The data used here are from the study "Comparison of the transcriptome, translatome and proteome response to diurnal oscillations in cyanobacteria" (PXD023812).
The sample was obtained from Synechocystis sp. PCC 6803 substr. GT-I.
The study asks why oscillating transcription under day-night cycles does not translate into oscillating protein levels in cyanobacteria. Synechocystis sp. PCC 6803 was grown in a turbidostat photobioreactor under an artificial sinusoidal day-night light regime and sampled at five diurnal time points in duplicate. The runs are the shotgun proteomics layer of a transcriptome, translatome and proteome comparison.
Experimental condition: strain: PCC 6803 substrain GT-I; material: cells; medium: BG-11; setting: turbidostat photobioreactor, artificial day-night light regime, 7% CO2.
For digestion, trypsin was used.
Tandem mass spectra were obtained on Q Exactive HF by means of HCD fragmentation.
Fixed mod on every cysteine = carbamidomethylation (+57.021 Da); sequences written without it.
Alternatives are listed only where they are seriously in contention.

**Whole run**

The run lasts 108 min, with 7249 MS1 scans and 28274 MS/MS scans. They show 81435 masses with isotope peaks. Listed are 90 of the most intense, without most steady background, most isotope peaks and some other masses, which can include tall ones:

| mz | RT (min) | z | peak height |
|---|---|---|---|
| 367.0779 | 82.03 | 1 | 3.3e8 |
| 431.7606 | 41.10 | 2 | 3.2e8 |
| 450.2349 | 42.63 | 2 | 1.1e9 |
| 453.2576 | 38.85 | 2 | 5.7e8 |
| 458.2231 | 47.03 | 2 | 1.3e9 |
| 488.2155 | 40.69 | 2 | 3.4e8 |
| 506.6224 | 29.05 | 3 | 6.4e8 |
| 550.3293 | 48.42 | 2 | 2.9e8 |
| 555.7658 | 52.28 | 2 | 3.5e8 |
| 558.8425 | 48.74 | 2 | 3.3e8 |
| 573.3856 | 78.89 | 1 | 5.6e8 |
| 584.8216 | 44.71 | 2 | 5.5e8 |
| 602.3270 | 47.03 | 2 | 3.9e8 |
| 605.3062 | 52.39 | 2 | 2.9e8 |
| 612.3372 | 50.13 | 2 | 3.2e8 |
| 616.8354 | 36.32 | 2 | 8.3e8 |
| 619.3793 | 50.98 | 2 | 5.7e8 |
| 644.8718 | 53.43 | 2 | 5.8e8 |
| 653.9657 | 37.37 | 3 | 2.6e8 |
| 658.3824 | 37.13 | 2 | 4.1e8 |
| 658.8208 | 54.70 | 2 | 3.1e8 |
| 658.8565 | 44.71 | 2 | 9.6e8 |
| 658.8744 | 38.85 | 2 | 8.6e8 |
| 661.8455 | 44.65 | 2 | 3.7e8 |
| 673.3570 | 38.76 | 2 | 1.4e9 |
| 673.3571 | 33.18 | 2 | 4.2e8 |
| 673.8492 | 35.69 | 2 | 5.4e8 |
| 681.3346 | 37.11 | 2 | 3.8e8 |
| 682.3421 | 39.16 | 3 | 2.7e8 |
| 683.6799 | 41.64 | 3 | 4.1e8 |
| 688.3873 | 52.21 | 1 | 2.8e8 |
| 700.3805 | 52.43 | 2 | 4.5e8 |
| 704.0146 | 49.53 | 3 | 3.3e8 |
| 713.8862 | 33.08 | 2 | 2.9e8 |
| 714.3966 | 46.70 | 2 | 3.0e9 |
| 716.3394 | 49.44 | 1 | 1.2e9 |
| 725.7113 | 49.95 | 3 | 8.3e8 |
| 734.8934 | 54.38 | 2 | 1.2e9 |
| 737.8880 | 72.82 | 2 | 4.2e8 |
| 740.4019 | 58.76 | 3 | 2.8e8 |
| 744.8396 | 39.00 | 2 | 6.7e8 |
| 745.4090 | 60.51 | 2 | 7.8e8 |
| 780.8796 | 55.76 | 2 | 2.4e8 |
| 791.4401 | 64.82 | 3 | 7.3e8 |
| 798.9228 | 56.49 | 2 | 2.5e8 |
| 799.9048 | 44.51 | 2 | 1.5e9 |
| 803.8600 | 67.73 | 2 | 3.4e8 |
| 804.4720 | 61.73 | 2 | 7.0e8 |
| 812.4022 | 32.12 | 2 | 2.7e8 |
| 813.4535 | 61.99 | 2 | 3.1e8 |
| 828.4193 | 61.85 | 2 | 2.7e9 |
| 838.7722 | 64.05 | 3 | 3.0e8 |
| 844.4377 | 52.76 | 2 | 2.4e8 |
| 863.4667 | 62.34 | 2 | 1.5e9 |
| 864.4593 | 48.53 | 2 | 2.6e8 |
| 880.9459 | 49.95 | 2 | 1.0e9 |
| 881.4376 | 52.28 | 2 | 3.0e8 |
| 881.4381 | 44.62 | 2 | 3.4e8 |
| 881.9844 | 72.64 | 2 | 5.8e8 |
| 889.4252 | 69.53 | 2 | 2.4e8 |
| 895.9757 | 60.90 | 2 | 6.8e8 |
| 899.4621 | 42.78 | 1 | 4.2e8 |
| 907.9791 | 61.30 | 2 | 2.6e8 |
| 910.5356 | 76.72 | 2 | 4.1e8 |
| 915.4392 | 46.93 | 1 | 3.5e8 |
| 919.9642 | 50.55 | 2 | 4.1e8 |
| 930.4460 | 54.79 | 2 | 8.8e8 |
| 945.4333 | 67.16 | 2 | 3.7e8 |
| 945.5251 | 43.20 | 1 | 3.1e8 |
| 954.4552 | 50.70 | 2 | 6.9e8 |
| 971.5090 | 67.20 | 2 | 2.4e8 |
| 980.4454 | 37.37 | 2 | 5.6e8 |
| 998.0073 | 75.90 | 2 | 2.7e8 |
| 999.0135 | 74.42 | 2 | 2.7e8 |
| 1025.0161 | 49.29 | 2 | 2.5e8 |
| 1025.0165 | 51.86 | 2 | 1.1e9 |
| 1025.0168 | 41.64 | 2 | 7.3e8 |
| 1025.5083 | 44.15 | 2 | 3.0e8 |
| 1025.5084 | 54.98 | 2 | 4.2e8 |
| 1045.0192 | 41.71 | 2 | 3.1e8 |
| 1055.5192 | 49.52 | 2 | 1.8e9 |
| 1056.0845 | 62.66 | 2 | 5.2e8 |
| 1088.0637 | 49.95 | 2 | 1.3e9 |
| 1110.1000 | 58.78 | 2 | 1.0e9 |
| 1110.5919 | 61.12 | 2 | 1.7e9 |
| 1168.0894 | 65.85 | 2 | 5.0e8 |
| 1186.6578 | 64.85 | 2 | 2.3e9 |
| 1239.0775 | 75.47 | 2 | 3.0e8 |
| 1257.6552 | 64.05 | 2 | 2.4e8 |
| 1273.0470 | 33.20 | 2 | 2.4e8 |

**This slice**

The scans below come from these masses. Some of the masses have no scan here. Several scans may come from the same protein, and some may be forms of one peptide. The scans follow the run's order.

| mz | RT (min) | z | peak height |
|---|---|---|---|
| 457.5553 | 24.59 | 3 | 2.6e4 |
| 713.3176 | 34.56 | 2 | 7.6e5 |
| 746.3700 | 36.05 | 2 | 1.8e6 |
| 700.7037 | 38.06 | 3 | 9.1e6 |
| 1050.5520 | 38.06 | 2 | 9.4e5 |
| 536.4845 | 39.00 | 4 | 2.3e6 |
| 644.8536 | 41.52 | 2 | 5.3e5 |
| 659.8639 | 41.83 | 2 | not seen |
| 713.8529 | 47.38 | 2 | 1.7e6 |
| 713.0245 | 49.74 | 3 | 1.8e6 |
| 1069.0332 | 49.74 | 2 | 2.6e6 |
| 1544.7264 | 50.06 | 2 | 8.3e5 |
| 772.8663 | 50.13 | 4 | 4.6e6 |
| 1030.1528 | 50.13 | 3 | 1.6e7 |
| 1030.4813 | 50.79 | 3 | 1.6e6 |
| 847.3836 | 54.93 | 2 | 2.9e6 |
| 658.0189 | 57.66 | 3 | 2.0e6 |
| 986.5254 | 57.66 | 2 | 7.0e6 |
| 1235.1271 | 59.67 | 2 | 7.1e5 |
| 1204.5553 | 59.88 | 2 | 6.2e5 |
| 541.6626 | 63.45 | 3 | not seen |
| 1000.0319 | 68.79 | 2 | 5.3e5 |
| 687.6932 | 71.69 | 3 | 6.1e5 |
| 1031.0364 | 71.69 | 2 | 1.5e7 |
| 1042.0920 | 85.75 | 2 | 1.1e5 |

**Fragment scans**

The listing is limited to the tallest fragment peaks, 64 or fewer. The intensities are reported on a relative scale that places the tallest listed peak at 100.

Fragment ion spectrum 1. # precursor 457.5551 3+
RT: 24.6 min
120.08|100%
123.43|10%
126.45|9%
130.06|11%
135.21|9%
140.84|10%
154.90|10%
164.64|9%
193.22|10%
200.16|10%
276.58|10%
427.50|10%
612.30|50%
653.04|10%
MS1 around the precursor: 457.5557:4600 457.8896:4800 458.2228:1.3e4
Assignments: {"immonium F": 120.08, "y9++": 612.30}
Best candidate: FFREECQNLK
Chance of being right: 45%

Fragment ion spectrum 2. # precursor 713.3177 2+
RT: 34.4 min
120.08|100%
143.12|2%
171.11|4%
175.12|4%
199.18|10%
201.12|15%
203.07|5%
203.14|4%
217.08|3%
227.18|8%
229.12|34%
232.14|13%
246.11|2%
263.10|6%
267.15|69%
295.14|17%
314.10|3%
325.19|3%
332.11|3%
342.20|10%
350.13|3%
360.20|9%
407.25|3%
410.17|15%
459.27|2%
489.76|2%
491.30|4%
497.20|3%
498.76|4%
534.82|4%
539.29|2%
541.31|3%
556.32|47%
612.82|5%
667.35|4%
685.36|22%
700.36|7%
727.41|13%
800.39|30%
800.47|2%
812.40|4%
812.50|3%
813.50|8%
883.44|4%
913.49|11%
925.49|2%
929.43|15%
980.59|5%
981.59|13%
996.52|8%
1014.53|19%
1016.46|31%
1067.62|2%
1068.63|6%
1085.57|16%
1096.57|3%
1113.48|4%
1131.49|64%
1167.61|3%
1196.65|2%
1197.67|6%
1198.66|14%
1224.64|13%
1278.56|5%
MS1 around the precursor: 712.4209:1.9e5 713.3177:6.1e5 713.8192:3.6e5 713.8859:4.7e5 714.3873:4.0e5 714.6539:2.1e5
Assignments: {"immonium F": 120.08, "a2": 267.15, "y10": 1131.49, "y5": 556.32, "y9": 1016.46, "y7": 800.39, "y6": 685.36, "b2": 295.14, "b3": 410.17, "y8": 929.43, "y2": 232.14, "y3": 360.20, "internal FD": 263.10, "y11": 1278.56, "internal DS": 203.07, "y6-H2O": 667.35, "y10-H2O": 1113.48, "y1": 175.12, "internal SE": 217.08, "internal DSE-H2O": 314.10, "internal DSE": 332.11, "internal PVQ": 325.19, "internal FDS": 350.13, "b4": 497.20, "y5-NH3": 539.29, "y4": 459.27}
Best candidate: FFDSEDEPVQGR
Chance of being right: 99%
Looks chimeric with: VELATGRPGTNAGLA/2 at m/z 713.89, with y2 203.14, b2 229.12, b3 342.20, y8 700.36, b7 727.41, y10 913.49, y11 1014.53, y12 1085.57, b11 1096.57, b12 1167.61, y13 1198.66, b13 1224.64

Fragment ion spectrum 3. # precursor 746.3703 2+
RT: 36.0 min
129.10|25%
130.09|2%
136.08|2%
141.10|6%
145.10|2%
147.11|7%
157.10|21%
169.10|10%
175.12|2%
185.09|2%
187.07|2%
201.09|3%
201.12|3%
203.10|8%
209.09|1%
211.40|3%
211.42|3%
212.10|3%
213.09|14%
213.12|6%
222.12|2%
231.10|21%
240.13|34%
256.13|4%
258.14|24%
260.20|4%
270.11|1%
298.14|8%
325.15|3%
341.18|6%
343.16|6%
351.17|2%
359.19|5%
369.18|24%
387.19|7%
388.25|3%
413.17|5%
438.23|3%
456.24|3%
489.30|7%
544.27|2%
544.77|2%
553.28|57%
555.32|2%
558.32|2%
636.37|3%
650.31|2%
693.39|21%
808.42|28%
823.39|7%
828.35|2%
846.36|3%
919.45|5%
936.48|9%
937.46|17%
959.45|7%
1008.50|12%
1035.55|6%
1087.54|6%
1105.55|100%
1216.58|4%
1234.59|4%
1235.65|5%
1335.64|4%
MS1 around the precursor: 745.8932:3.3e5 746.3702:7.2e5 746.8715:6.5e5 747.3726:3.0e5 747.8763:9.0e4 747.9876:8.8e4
Assignments: {"y10": 1105.55, "y10++": 553.28, "b3-H2O": 240.13, "y7": 808.42, "a2": 129.10, "b4-H2O": 369.18, "b3": 258.14, "b2": 157.10, "y6": 693.39, "internal TE": 231.10, "y8": 937.46, "internal TE-H2O": 213.09, "y9": 1008.50, "internal PA": 169.10, "internal TE-CO": 203.10, "internal EPA": 298.14, "y1": 147.11, "y4": 489.30, "b4": 387.19, "y10-H2O": 1087.54, "internal PA-CO": 141.10, "a4": 359.19, "internal PAED": 413.17, "y8-H2O": 919.45, "y12": 1335.64, "y2": 260.20, "y11": 1234.59, "y11-H2O": 1216.58, "y5": 636.37, "internal VT": 201.12, "internal AE": 201.09, "y3": 388.25, "y10-H2O++ isotope": 544.77, "y10-H2O++": 544.27, "y1-NH3": 130.09}
Best candidate: GVTEPAEDGFTQIK
Chance of being right: 99%

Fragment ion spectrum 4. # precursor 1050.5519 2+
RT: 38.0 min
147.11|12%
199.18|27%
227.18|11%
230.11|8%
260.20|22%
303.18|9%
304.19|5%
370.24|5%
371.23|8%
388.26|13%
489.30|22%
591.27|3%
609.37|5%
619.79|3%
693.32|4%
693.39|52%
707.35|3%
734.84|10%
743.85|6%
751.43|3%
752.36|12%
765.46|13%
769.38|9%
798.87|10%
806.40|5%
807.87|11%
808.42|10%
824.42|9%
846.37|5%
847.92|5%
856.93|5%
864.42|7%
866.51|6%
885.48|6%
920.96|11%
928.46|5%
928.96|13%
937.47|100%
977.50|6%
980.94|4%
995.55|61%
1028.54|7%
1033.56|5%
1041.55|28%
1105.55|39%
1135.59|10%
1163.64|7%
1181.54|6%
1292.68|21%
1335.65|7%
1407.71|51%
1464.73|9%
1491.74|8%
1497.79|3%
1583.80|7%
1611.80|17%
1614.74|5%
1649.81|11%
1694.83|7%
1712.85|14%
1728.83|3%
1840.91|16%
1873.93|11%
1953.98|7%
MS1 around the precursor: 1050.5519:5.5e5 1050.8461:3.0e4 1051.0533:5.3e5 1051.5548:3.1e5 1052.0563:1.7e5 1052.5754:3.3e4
Relative to scan 3, this peptide measures about 608.36 Da heavier. The peaks in common include scan 3's y2, y3, y4, y6, y7, y8, y10 and y12. Shifted by that mass: that scan's b2 to 765.46 (b7 here), b3 to 866.51 (b8 here), b4 to 995.55 (b9 here).
Assignments: {"y8": 937.47, "b9": 995.55, "y6": 693.39, "b13": 1407.71, "y10": 1105.55, "precursor-H2O++": 1041.55, "a2": 199.18, "y4": 489.30, "y2": 260.20, "b12": 1292.68, "b15": 1611.80, "b17": 1840.91, "b16": 1712.85, "b7": 765.46, "y17-NH3++": 928.96, "y3": 388.26, "y1": 147.11, "y17": 1873.93, "b17++": 920.96, "b2": 227.18, "y7": 808.42, "y15++": 824.42, "b14": 1464.73, "y3-NH3": 371.23, "y14": 1491.74, "internal TQ": 230.11, "a15": 1583.80, "b11": 1163.64, "b16-H2O": 1694.83, "b18": 1953.98, "y12": 1335.65, "b8": 866.51, "b18++": 977.50, "y3-H2O": 370.24, "b5": 609.37, "b15++": 806.40, "b16++": 856.93, "b16-H2O++": 847.92, "y17-H2O++": 928.46}
Best candidate: LIPERGVTEPAEDGFTQIK
Chance of being right: 99%

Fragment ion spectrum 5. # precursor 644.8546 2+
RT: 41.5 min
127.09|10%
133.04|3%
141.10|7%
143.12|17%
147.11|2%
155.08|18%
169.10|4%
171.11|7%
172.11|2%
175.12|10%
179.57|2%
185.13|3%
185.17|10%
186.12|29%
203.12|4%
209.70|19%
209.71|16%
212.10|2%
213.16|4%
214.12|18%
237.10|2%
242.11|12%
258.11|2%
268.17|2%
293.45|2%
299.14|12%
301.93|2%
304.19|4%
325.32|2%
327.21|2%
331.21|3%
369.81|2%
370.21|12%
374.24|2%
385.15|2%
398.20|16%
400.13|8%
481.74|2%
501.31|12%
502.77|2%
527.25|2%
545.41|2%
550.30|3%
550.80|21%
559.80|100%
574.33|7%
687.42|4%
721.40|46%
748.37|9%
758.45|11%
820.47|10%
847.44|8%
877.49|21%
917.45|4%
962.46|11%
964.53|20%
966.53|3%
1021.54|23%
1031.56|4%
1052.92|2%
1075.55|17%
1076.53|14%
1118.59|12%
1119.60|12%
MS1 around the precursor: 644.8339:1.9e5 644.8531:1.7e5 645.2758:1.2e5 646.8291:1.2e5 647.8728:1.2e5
Assignments: {"y12++": 559.80, "y7": 721.40, "y11": 1021.54, "y12-H2O++": 550.80, "y9": 877.49, "y10": 964.53, "internal PG": 155.08, "internal GVG": 214.12, "a2": 143.12, "internal PGSGV": 398.20, "y5": 501.31, "y12 isotope": 1119.60, "internal PGS": 242.11, "y12": 1118.59, "internal PGSG": 299.14, "internal PG-CO": 127.09, "y1": 175.12, "y8": 820.47, "b2": 171.11, "b7-H2O": 550.30, "y3": 331.21, "internal GLGV": 327.21, "b3": 268.17}
Best candidate: GLPGSGVGYGLGVR
Chance of being right: 99%

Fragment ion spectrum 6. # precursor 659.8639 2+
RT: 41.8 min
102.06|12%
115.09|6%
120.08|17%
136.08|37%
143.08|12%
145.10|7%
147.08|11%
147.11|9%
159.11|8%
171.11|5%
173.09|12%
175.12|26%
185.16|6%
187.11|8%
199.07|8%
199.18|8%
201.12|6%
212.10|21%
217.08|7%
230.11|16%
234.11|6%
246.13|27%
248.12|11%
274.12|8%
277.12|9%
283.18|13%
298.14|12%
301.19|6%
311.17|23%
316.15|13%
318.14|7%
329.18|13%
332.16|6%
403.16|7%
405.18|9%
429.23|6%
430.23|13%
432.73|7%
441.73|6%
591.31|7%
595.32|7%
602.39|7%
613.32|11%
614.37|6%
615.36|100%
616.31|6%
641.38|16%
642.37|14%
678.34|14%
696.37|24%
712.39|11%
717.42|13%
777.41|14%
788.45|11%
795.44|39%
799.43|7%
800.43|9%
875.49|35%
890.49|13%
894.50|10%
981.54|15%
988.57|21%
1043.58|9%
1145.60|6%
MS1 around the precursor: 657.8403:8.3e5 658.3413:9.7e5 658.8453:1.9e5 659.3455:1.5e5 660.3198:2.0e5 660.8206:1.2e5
Assignments: {"b6": 641.38, "y9": 777.41, "y8": 678.34, "y10": 890.49, "b3": 316.15, "b3-H2O": 298.14, "y1": 147.11, "y2-NH3": 187.11, "y7": 591.31, "b4": 429.23}
Best candidate: DSIILVSGATGTGK
Chance of being right: 90%

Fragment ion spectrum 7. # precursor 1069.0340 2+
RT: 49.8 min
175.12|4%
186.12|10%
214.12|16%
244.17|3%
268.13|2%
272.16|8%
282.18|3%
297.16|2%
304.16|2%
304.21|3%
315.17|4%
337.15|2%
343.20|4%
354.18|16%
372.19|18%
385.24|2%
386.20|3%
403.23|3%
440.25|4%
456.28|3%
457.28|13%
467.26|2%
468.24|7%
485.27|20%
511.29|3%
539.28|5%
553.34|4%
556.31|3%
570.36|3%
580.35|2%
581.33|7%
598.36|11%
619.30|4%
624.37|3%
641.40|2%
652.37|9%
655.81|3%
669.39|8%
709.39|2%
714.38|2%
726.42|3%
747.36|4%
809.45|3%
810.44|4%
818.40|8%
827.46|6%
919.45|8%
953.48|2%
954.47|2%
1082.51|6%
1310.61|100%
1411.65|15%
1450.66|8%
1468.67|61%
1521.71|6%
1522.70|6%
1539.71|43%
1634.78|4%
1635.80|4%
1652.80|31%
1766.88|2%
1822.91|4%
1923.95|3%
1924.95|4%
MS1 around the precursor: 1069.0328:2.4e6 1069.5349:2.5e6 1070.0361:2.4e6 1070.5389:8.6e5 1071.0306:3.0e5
Assignments: {"y11": 1310.61, "y13": 1468.67, "y14": 1539.71, "y15": 1652.80, "b5": 485.27, "b4": 372.19, "b4-H2O": 354.18, "b2": 214.12, "y12": 1411.65, "a5": 457.28, "b6": 598.36, "a2": 186.12, "b7-NH3": 652.37, "internal TGI": 272.16, "y13-H2O": 1450.66, "b7": 669.39, "y8": 919.45, "y7": 818.40, "b5-NH3": 468.24, "b6-NH3": 581.33, "y14-H2O isotope": 1522.70, "y14-H2O": 1521.71, "y9": 1082.51, "b9": 827.46, "y15-H2O isotope": 1635.80, "b9-NH3": 810.44, "y1": 175.12, "y6": 747.36, "y15-H2O": 1634.78, "y17": 1822.91, "y18 isotope": 1924.95, "internal LAGT": 343.20, "b3": 315.17, "y5": 619.30, "y3-NH3": 386.20, "a6": 570.36, "y11++": 655.81, "b9-H2O": 809.45, "y3": 403.23, "b8": 726.42, "y18": 1923.95, "b6-H2O": 580.35, "internal TGIL": 385.24, "b8-NH3": 709.39, "b5-H2O": 467.26, "a7": 641.40, "y2": 304.16, "b3-H2O": 297.16, "y18-H2O++": 953.48}
Best candidate: NVTGILAGTPMYTAQSEVER
Chance of being right: 99%

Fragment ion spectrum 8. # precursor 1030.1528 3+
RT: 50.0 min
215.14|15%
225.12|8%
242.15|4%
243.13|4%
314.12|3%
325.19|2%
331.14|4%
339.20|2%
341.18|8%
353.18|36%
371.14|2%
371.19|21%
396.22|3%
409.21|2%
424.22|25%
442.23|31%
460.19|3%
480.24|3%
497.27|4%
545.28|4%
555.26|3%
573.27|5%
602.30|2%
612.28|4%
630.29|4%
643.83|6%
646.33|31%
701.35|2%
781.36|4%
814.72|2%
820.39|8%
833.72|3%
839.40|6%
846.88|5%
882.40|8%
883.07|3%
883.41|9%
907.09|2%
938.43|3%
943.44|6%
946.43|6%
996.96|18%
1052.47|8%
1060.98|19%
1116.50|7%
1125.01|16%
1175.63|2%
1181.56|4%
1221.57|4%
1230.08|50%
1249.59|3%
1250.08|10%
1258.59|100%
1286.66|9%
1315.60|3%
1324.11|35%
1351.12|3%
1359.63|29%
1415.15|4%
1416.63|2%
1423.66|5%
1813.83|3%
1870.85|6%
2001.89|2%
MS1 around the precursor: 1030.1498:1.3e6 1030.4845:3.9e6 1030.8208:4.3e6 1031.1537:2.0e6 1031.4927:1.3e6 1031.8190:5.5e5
Assignments: {"y22++": 1258.59, "y21++": 1230.08, "b3-H2O": 353.18, "y23++": 1324.11, "y5": 646.33, "b4": 442.23, "y24++": 1359.63, "b4-H2O": 424.22, "b3": 371.19, "y18++": 1060.98, "y17++": 996.96, "y19++": 1125.01, "a2": 215.14, "y22-NH3++": 1250.08, "y11": 1286.66, "y15++": 882.40, "b2-H2O": 225.12, "y18-NH3++": 1052.47, "y19-NH3++": 1116.50, "y16++": 946.43, "y11++": 643.83, "b5": 573.27, "y14++": 846.88, "y25++": 1423.66, "b6": 630.29, "y20++": 1181.56, "internal IQ": 242.15, "y21-NH3++": 1221.57, "y4": 545.28, "internal QAM": 331.14, "y25-NH3++": 1415.15, "b2": 243.13, "b6-H2O": 612.28, "y13++": 781.36, "y23-NH3++": 1315.60, "y22-H2O++": 1249.59, "internal GPLQ": 396.22, "internal CDLA": 460.19, "b5-H2O": 555.26, "y24-NH3++": 1351.12, "internal PLQ": 339.20, "y12++": 701.35}
Best candidate: EIQAMGPLQQTQAMCDLANRADTPLCR
Chance of being right: 99%

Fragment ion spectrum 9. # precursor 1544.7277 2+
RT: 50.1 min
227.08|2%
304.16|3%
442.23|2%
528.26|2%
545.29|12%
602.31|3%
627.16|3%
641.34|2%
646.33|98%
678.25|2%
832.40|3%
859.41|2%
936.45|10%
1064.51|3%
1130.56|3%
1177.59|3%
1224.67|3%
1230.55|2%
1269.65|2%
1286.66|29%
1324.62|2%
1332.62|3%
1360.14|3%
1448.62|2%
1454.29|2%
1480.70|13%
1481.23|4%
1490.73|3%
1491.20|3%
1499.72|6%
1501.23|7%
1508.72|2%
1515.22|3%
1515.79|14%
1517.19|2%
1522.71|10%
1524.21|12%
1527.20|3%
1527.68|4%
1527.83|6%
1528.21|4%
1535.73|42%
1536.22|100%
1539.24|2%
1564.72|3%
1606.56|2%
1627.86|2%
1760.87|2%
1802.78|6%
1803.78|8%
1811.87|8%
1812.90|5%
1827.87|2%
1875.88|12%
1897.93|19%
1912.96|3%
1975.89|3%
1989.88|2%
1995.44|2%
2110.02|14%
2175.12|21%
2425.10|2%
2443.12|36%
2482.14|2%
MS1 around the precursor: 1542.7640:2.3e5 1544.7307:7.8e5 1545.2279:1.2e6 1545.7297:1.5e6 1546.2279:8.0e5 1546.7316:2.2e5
Same neutral mass as scan 8, at another charge and at about the same time. Shared peaks include scan 8's b4, y4, y5 and y11.
Assignments: {"precursor-NH3++": 1536.22, "y5": 646.33, "precursor-H2O++": 1535.73, "b22": 2443.12, "y11": 1286.66, "y4": 545.29, "b16 isotope": 1803.78, "b16": 1802.78, "y17-NH3": 1975.89, "y7": 832.40, "b4": 442.23, "b22-H2O": 2425.10, "y4-NH3": 528.26}
Best candidate: EIQAMGPLQQTQAMCDLANRADTPLCR
Chance of being right: 60%

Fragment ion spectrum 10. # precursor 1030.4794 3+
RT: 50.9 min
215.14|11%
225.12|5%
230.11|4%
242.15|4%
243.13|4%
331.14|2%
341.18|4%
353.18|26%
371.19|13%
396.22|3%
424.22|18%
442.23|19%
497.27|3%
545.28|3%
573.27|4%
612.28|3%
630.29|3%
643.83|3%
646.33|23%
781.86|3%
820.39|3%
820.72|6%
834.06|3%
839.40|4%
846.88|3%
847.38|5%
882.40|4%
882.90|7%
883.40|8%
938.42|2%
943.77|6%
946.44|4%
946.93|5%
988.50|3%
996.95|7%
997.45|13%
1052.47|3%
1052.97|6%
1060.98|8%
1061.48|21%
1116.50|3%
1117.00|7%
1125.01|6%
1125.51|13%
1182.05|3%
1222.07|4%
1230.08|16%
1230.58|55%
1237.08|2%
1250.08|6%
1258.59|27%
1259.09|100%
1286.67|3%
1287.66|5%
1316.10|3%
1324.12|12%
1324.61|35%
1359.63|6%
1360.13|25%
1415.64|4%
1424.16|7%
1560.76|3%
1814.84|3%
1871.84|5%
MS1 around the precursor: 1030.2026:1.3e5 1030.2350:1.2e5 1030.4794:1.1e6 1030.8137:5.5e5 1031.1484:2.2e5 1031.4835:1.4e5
Compared with scan 8, the neutral mass is about 0.98 Da heavier. The peaks in common include that scan's b2, b3, b4, b5, b6, y4 and y5. Moved by the same mass, divided by the ion's charge: that scan's y11 to 1287.66, y13++ to 781.86, y14++ to 847.38, y15++ to 882.90, y16++ to 946.93.
Assignments: {"y22++": 1259.09, "y21++": 1230.58, "y23++": 1324.61, "b3-H2O": 353.18, "y24++": 1360.13, "y5": 646.33, "y18++": 1061.48, "b4": 442.23, "b4-H2O": 424.22, "y19++": 1125.51, "y17++": 997.45, "b3": 371.19, "a2": 215.14, "y15++ isotope": 883.40, "y15++": 882.90, "y19-NH3++": 1117.00, "y25++": 1424.16, "y18-NH3++": 1052.97, "y22-H2O++": 1250.08, "y16++": 946.93, "b2-H2O": 225.12, "y14++": 847.38, "y11": 1287.66, "y21-NH3++": 1222.07, "b2": 243.13, "internal QT": 230.11, "y25-NH3++": 1415.64, "internal IQ": 242.15, "b5": 573.27, "y19-H2O++": 1116.50, "y4": 545.28, "y18-H2O++": 1052.47, "y20++": 1182.05, "b6": 630.29, "y13++": 781.86, "y8": 988.50, "internal GPLQ": 396.22, "y23-NH3++": 1316.10, "b6-H2O": 612.28, "internal QAM": 331.14, "y16-NH3++": 938.42}
Best candidate: EIQAMGPLQQTQAMCDLAN(deam)RADTPLCR
Chance of being right: 70%
Other contenders: EIQAMGPLQQTQ(deam)AMCDLANRADTPLCR - 10%; EIQAMGPLQQ(deam)TQAMCDLANRADTPLCR - 5%

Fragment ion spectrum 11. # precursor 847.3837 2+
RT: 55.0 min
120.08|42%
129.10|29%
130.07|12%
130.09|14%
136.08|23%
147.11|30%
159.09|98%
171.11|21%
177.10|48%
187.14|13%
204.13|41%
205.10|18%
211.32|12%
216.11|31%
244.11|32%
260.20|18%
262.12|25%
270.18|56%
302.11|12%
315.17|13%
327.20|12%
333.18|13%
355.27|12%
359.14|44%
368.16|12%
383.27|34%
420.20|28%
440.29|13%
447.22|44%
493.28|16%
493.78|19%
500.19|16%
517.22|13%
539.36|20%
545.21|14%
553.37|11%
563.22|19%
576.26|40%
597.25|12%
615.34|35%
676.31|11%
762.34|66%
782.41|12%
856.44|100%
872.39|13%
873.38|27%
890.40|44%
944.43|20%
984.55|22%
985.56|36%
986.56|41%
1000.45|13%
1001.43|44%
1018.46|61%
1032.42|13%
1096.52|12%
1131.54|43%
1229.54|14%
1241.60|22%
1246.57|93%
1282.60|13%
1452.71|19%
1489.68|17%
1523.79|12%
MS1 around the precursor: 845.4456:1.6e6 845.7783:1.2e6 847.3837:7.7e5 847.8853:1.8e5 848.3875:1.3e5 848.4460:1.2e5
Assignments: {"immonium W": 159.09, "y10": 1246.57, "y6": 762.34, "y8": 1018.46, "a2": 177.10, "y4": 447.22, "y7": 890.40, "internal GWD": 359.14, "y8-NH3": 1001.43, "y9": 1131.54, "immonium F": 120.08, "y2": 204.13, "y5": 576.26, "b3-H2O": 244.11, "y1": 147.11, "y1-H2O": 129.10, "y7-NH3": 873.38, "b3": 262.12, "b5": 563.22, "b2": 205.10, "y12": 1489.68, "b5-H2O": 545.21, "b10-H2O": 1229.54, "y1-NH3": 130.09, "y3": 333.18, "y8-H2O": 1000.45, "y7-H2O": 872.39, "y3-H2O": 315.17, "internal WD": 302.11, "b6": 676.31}
Best candidate: GFGWDIQQWENEGK
Chance of being right: 99%
Looks chimeric with: GLVIIGVPCNQFGAQEPGSPEEIK/3 at m/z 847.10, with b2 171.11, y2 260.20, b3 270.18, b4 383.27, b6 553.37, y5 615.34, y8 856.44, y12 1241.60

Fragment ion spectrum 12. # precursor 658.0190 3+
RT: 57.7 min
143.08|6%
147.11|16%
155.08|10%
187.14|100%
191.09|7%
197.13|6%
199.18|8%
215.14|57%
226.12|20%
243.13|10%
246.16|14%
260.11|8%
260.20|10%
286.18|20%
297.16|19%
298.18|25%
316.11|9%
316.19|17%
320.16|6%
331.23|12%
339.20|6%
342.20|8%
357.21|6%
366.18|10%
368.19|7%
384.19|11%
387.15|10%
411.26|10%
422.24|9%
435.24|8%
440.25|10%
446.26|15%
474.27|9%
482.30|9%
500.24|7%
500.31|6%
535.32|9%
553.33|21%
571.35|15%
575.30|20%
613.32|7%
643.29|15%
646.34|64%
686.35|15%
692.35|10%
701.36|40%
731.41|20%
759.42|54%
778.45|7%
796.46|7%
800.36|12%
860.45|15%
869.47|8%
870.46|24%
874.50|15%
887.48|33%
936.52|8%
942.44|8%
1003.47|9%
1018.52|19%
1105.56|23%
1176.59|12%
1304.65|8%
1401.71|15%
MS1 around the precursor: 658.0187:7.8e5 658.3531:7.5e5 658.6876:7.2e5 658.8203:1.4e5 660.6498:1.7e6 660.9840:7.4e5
Assignments: {"a2": 187.14, "y6": 646.34, "b2": 215.14, "y7": 759.42, "y14++": 701.36, "y8": 887.48, "b3-H2O": 298.18, "y8-NH3": 870.46, "y10": 1105.56, "b6-H2O": 553.33, "y5": 575.30, "internal APG": 226.12, "internal TIA": 286.18, "internal AAPG": 297.16, "y9": 1018.52, "b3": 316.19, "y1": 147.11, "y14": 1401.71, "y4": 446.26, "b6": 571.35, "y3": 331.23, "y11": 1176.59, "internal PGAAS": 384.19, "b4-H2O": 411.26, "internal PG": 155.08, "y2": 260.20, "internal AEN(deam)A": 387.15, "y14-H2O++": 692.35, "b5-H2O": 482.30, "internal AEN(deam)": 316.11, "y13": 1304.65, "y8-H2O": 869.47, "y8-H2O++": 435.24, "b11-H2O": 936.52, "internal MQ": 260.11, "b9-H2O": 778.45, "b9": 796.46, "b2-H2O": 197.13, "internal TIAA": 357.21, "b5": 500.31, "internal AA": 143.08}
Best candidate: TLTIAAPGAASMQLAEN(deam)ALK
Chance of being right: 99%

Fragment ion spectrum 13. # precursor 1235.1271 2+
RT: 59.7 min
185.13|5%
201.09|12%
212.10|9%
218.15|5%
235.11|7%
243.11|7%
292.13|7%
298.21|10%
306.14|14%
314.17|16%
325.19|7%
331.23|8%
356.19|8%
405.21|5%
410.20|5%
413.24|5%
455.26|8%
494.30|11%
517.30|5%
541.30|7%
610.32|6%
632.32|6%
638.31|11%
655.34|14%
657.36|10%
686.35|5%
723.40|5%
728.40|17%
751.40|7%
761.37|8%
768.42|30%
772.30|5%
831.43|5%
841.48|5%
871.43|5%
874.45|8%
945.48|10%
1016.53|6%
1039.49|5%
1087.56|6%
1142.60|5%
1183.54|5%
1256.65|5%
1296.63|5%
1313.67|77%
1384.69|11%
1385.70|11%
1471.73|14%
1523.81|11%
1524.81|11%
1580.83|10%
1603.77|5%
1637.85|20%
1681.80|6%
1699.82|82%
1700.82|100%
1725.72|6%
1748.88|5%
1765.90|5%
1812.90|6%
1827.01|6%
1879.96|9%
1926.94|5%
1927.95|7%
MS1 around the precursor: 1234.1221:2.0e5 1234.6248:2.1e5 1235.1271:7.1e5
Assignments: {"y16 isotope": 1700.82, "y16": 1699.82, "y12": 1313.67, "b8": 768.42, "b3": 314.17, "b7": 655.34, "y14": 1471.73, "b2": 201.09, "y13 isotope": 1385.70, "y13": 1384.69, "b7-NH3": 638.31, "y8": 945.48, "y7": 874.45, "internal GANL": 356.19, "y6": 761.37, "b8-NH3": 751.40, "internal NLP": 325.19, "y18 isotope": 1927.95, "b6": 541.30, "internal GAN": 243.11, "y5": 632.32, "y10": 1087.56, "y9": 1016.53, "y17": 1812.90, "y16-H2O": 1681.80, "y18": 1926.94, "internal AL": 185.13, "y4": 517.30, "b4": 413.24, "y12-NH3": 1296.63}
Best candidate: AEIVGANLPMSAPEAAALEDLEQK picked at isotope +2
Chance of being right: 99%

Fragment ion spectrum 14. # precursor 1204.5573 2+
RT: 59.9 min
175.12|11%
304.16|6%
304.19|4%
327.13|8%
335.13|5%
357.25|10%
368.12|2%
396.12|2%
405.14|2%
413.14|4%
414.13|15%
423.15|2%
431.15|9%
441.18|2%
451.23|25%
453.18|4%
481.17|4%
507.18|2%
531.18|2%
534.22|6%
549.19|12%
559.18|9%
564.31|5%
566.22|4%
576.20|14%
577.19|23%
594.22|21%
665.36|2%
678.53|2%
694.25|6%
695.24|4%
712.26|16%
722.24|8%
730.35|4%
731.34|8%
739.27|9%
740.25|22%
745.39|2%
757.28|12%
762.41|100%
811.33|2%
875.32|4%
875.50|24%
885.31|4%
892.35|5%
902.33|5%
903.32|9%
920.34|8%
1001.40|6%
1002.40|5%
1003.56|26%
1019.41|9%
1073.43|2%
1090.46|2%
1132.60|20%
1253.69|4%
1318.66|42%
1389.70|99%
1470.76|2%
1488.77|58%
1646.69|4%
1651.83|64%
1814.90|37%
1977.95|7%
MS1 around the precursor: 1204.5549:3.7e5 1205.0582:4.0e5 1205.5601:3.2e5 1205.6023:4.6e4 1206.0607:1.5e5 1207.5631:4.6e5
Assignments: {"y6": 762.41, "y12": 1389.70, "y14": 1651.83, "y13": 1488.77, "y11": 1318.66, "y15": 1814.90, "y8": 1003.56, "y3": 451.23, "y7": 875.50, "b6-NH3": 577.19, "b7-NH3": 740.25, "b6": 594.22, "y9": 1132.60, "b5-NH3": 414.13, "b6-H2O": 576.20, "b7": 757.28, "y1": 175.12, "b8-NH3": 903.32, "b5": 431.15, "b9": 1019.41, "b7-H2O": 739.27, "internal YY": 327.13, "b8": 920.34, "y16": 1977.95, "b9-H2O": 1001.40, "y2": 304.16, "internal GNY": 335.13, "a8": 892.35, "b8-H2O": 902.33, "y4": 564.31, "b15": 1646.69, "b5-H2O": 413.14, "a6": 566.22, "y6-NH3": 745.39, "y5": 665.36, "y13-H2O": 1470.76, "b10": 1090.46, "b10-NH3": 1073.43, "internal NYY": 441.18}
Best candidate: SGDGNYYYVADAEQLPTIFER
Chance of being right: 99%

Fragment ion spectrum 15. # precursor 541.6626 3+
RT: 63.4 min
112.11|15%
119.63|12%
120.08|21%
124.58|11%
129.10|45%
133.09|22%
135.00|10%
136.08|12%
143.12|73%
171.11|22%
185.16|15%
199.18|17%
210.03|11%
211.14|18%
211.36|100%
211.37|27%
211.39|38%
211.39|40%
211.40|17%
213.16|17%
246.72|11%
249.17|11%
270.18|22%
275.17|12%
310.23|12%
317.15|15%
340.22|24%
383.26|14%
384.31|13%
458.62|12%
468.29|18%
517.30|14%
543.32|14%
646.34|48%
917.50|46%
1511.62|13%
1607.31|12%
Assignments: {"a2": 143.12, "y5": 646.34, "y8": 917.50, "y1-H2O": 129.10, "b2": 171.11, "b3": 270.18, "b4": 383.26, "y4": 517.30, "y2": 275.17}
Best candidate: GIVIIPLSAIELEQK
Chance of being right: 99%

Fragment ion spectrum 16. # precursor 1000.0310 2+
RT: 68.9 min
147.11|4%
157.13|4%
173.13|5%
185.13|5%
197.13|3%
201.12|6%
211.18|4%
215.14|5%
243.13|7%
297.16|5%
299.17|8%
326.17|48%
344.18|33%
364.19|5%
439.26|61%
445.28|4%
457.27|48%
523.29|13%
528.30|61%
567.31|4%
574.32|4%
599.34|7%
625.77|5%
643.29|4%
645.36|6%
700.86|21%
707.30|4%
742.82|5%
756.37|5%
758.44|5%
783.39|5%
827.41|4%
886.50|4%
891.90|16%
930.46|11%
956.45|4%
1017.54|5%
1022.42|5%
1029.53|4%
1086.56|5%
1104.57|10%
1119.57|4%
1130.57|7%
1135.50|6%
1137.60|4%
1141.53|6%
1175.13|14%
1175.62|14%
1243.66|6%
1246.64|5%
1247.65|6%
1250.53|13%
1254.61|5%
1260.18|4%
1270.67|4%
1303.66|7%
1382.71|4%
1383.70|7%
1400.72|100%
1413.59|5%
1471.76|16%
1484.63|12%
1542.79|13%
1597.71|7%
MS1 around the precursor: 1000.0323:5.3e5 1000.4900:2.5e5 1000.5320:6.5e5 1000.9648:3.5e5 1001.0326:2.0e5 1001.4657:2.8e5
Assignments: {"y14": 1400.72, "b4-H2O": 439.26, "b5": 528.30, "b3-H2O": 326.17, "b4": 457.27, "b3": 344.18, "y14++": 700.86, "y15": 1471.76, "y11": 1175.62, "y16": 1542.79, "y10": 1104.57, "internal NAL": 299.17, "y14-NH3": 1383.70, "b2": 243.13, "b6": 599.34, "y13": 1303.66, "y6": 645.36, "y12 isotope": 1247.65, "y12": 1246.64, "internal AAPG": 297.16, "internal IA": 185.13, "y9": 1017.54, "y10-H2O": 1086.56, "y7": 758.44, "a2": 215.14, "y8": 886.50, "y1": 147.11, "y4": 445.28, "internal IA-CO": 157.13, "y5": 574.32, "y14-H2O": 1382.71}
Best candidate: (fo)-TLTIAAPGAASMQLAENALK
Chance of being right: 70%
Other contenders: TLT(fo)IAAPGAASMQLAENALK - 15%

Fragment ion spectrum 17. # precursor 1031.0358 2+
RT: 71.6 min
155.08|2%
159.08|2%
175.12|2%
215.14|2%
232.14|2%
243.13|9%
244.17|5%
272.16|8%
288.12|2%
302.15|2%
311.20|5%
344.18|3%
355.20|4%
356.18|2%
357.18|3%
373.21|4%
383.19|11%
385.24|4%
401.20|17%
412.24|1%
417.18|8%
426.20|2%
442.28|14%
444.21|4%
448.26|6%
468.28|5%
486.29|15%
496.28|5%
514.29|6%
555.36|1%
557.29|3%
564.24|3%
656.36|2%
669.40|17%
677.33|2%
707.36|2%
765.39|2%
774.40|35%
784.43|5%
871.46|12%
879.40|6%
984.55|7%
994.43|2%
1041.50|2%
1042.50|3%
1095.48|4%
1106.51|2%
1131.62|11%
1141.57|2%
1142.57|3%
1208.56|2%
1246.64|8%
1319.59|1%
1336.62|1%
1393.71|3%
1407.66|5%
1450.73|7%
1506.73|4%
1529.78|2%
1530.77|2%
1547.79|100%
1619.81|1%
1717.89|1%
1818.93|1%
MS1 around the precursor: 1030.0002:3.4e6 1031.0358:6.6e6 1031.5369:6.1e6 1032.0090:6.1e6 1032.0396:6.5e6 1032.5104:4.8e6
Assignments: {"y15": 1547.79, "y15++": 774.40, "y7": 669.40, "b4": 401.20, "a5": 486.29, "y4": 442.28, "y9": 871.46, "b4-H2O": 383.19, "y11": 1131.62, "b2": 243.13, "internal TGI": 272.16, "y12": 1246.64, "internal PGFD": 417.18, "y10": 984.55, "y14": 1450.73, "b5": 514.29, "b5-H2O": 496.28, "y8": 784.43, "a4": 373.21, "y13": 1393.71, "b3": 344.18, "internal PGFDF": 564.24, "y15-NH3": 1530.77, "internal PGFDFL": 677.33, "internal ETG": 288.12, "a2": 215.14, "y15-H2O": 1529.78, "y15-H2O++": 765.39, "y2": 232.14, "y1": 175.12, "internal PGF": 302.15, "internal TG": 159.08, "internal PG": 155.08, "y18": 1818.93, "y17": 1717.89, "y5": 555.36}
Best candidate: LETGIPGFDFLSDGGLPLGR
Chance of being right: 99%

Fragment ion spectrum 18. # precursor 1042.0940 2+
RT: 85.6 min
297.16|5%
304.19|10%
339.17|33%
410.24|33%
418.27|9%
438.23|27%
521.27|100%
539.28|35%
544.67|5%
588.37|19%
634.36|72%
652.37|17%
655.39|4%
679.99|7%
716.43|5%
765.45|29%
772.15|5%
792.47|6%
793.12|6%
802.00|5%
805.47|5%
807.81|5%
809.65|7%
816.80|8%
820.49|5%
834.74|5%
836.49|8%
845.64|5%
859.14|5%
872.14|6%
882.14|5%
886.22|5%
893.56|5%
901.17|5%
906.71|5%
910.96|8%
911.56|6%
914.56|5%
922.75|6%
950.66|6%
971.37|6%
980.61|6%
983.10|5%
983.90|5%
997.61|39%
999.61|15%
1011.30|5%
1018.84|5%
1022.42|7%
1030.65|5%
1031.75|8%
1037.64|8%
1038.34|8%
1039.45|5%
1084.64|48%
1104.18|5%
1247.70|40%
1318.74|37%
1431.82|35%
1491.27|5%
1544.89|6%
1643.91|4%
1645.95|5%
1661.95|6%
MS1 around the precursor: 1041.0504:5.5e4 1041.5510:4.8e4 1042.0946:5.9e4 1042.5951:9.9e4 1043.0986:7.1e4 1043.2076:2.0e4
Assignments: {"b5-H2O": 521.27, "b6-H2O": 634.36, "y11": 1084.64, "y12": 1247.70, "y10": 997.61, "y13": 1318.74, "y14": 1431.82, "b5": 539.28, "b3": 339.17, "a4": 410.24, "b7": 765.45, "b4": 438.23, "y6": 588.37, "b6": 652.37, "y4": 418.27, "b8": 836.49, "y15": 1544.89, "y7": 716.43, "y16": 1645.95}
Best candidate: (pyro)-QLNVTILAYSPLAQGLLTGK
Chance of being right: 99%

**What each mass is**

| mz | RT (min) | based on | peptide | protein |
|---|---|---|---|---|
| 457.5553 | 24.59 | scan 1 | FFREECQNLK (only a guess) | slr1963, if the peptide is right |
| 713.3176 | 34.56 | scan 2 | FFDSEDEPVQGR | IAP75 |
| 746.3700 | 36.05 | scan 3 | GVTEPAEDGFTQIK | slr1963 |
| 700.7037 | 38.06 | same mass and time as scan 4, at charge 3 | LIPERGVTEPAEDGFTQIK | slr1963 |
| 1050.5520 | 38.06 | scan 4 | LIPERGVTEPAEDGFTQIK | slr1963 |
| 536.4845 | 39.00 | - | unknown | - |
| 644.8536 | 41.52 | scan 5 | GLPGSGVGYGLGVR | IAP75 |
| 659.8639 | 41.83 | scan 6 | DSIILVSGATGTGK | kaiC3 |
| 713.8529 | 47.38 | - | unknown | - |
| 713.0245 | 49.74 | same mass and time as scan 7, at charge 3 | NVTGILAGTPMYTAQSEVER | kaiC3 |
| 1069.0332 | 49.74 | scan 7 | NVTGILAGTPMYTAQSEVER | kaiC3 |
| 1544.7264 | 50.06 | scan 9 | EIQAMGPLQQTQAMCDLANRADTPLCR (uncertain) | slr1963, if the peptide is right |
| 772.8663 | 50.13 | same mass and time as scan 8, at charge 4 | EIQAMGPLQQTQAMCDLANRADTPLCR | slr1963 |
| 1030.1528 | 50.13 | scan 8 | EIQAMGPLQQTQAMCDLANRADTPLCR | slr1963 |
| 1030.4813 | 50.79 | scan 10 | EIQAMGPLQQTQAMCDLAN(deam)RADTPLCR (site uncertain) | slr1963 |
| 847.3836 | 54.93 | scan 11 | GFGWDIQQWENEGK | kaiC3 |
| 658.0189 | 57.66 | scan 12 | TLTIAAPGAASMQLAEN(deam)ALK | slr1963 |
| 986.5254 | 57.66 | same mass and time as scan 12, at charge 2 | TLTIAAPGAASMQLAEN(deam)ALK | slr1963 |
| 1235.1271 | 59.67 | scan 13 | AEIVGANLPMSAPEAAALEDLEQK picked at isotope +2 | Slr7060 protein (Q6ZED8) |
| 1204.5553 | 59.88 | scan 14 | SGDGNYYYVADAEQLPTIFER | Slr7060 protein (Q6ZED8) |
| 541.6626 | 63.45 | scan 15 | GIVIIPLSAIELEQK | kaiC3 |
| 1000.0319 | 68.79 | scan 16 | (fo)-TLTIAAPGAASMQLAENALK (site uncertain) | slr1963 |
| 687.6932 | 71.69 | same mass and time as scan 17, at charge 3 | LETGIPGFDFLSDGGLPLGR | kaiC3 |
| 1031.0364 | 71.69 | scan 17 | LETGIPGFDFLSDGGLPLGR | kaiC3 |
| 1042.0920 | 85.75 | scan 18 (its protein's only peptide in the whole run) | (pyro)-QLNVTILAYSPLAQGLLTGK | Auxin-induced protein (Q55493) (rests on one peptide) |

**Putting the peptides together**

- Scans 2 and 5: 2 peptides of Chloroplast import-associated channel IAP75 (IAP75, P73472). These scans cover residues 424-435 and 818-831 of its 861 residues.
- Scans 3, 4, 8, 10, 12 and 16: 4 peptides of Orange carotenoid-binding protein (slr1963, P74102). These scans cover residues 50-96 and 250-268 of its 317 residues. Scans 1 and 9 may belong here too.
- Scans 6, 7, 11, 15 and 17: 5 peptides of Circadian clock protein KaiC3 (kaiC3, P74503). These scans cover residues 12-31, 79-92, 235-249, 273-286 and 477-496 of its 505 residues.
- Scans 13 and 14: 2 peptides of Slr7060 protein (slr7060, Q6ZED8). These scans cover residues 195-215 and 360-383 of its 588 residues.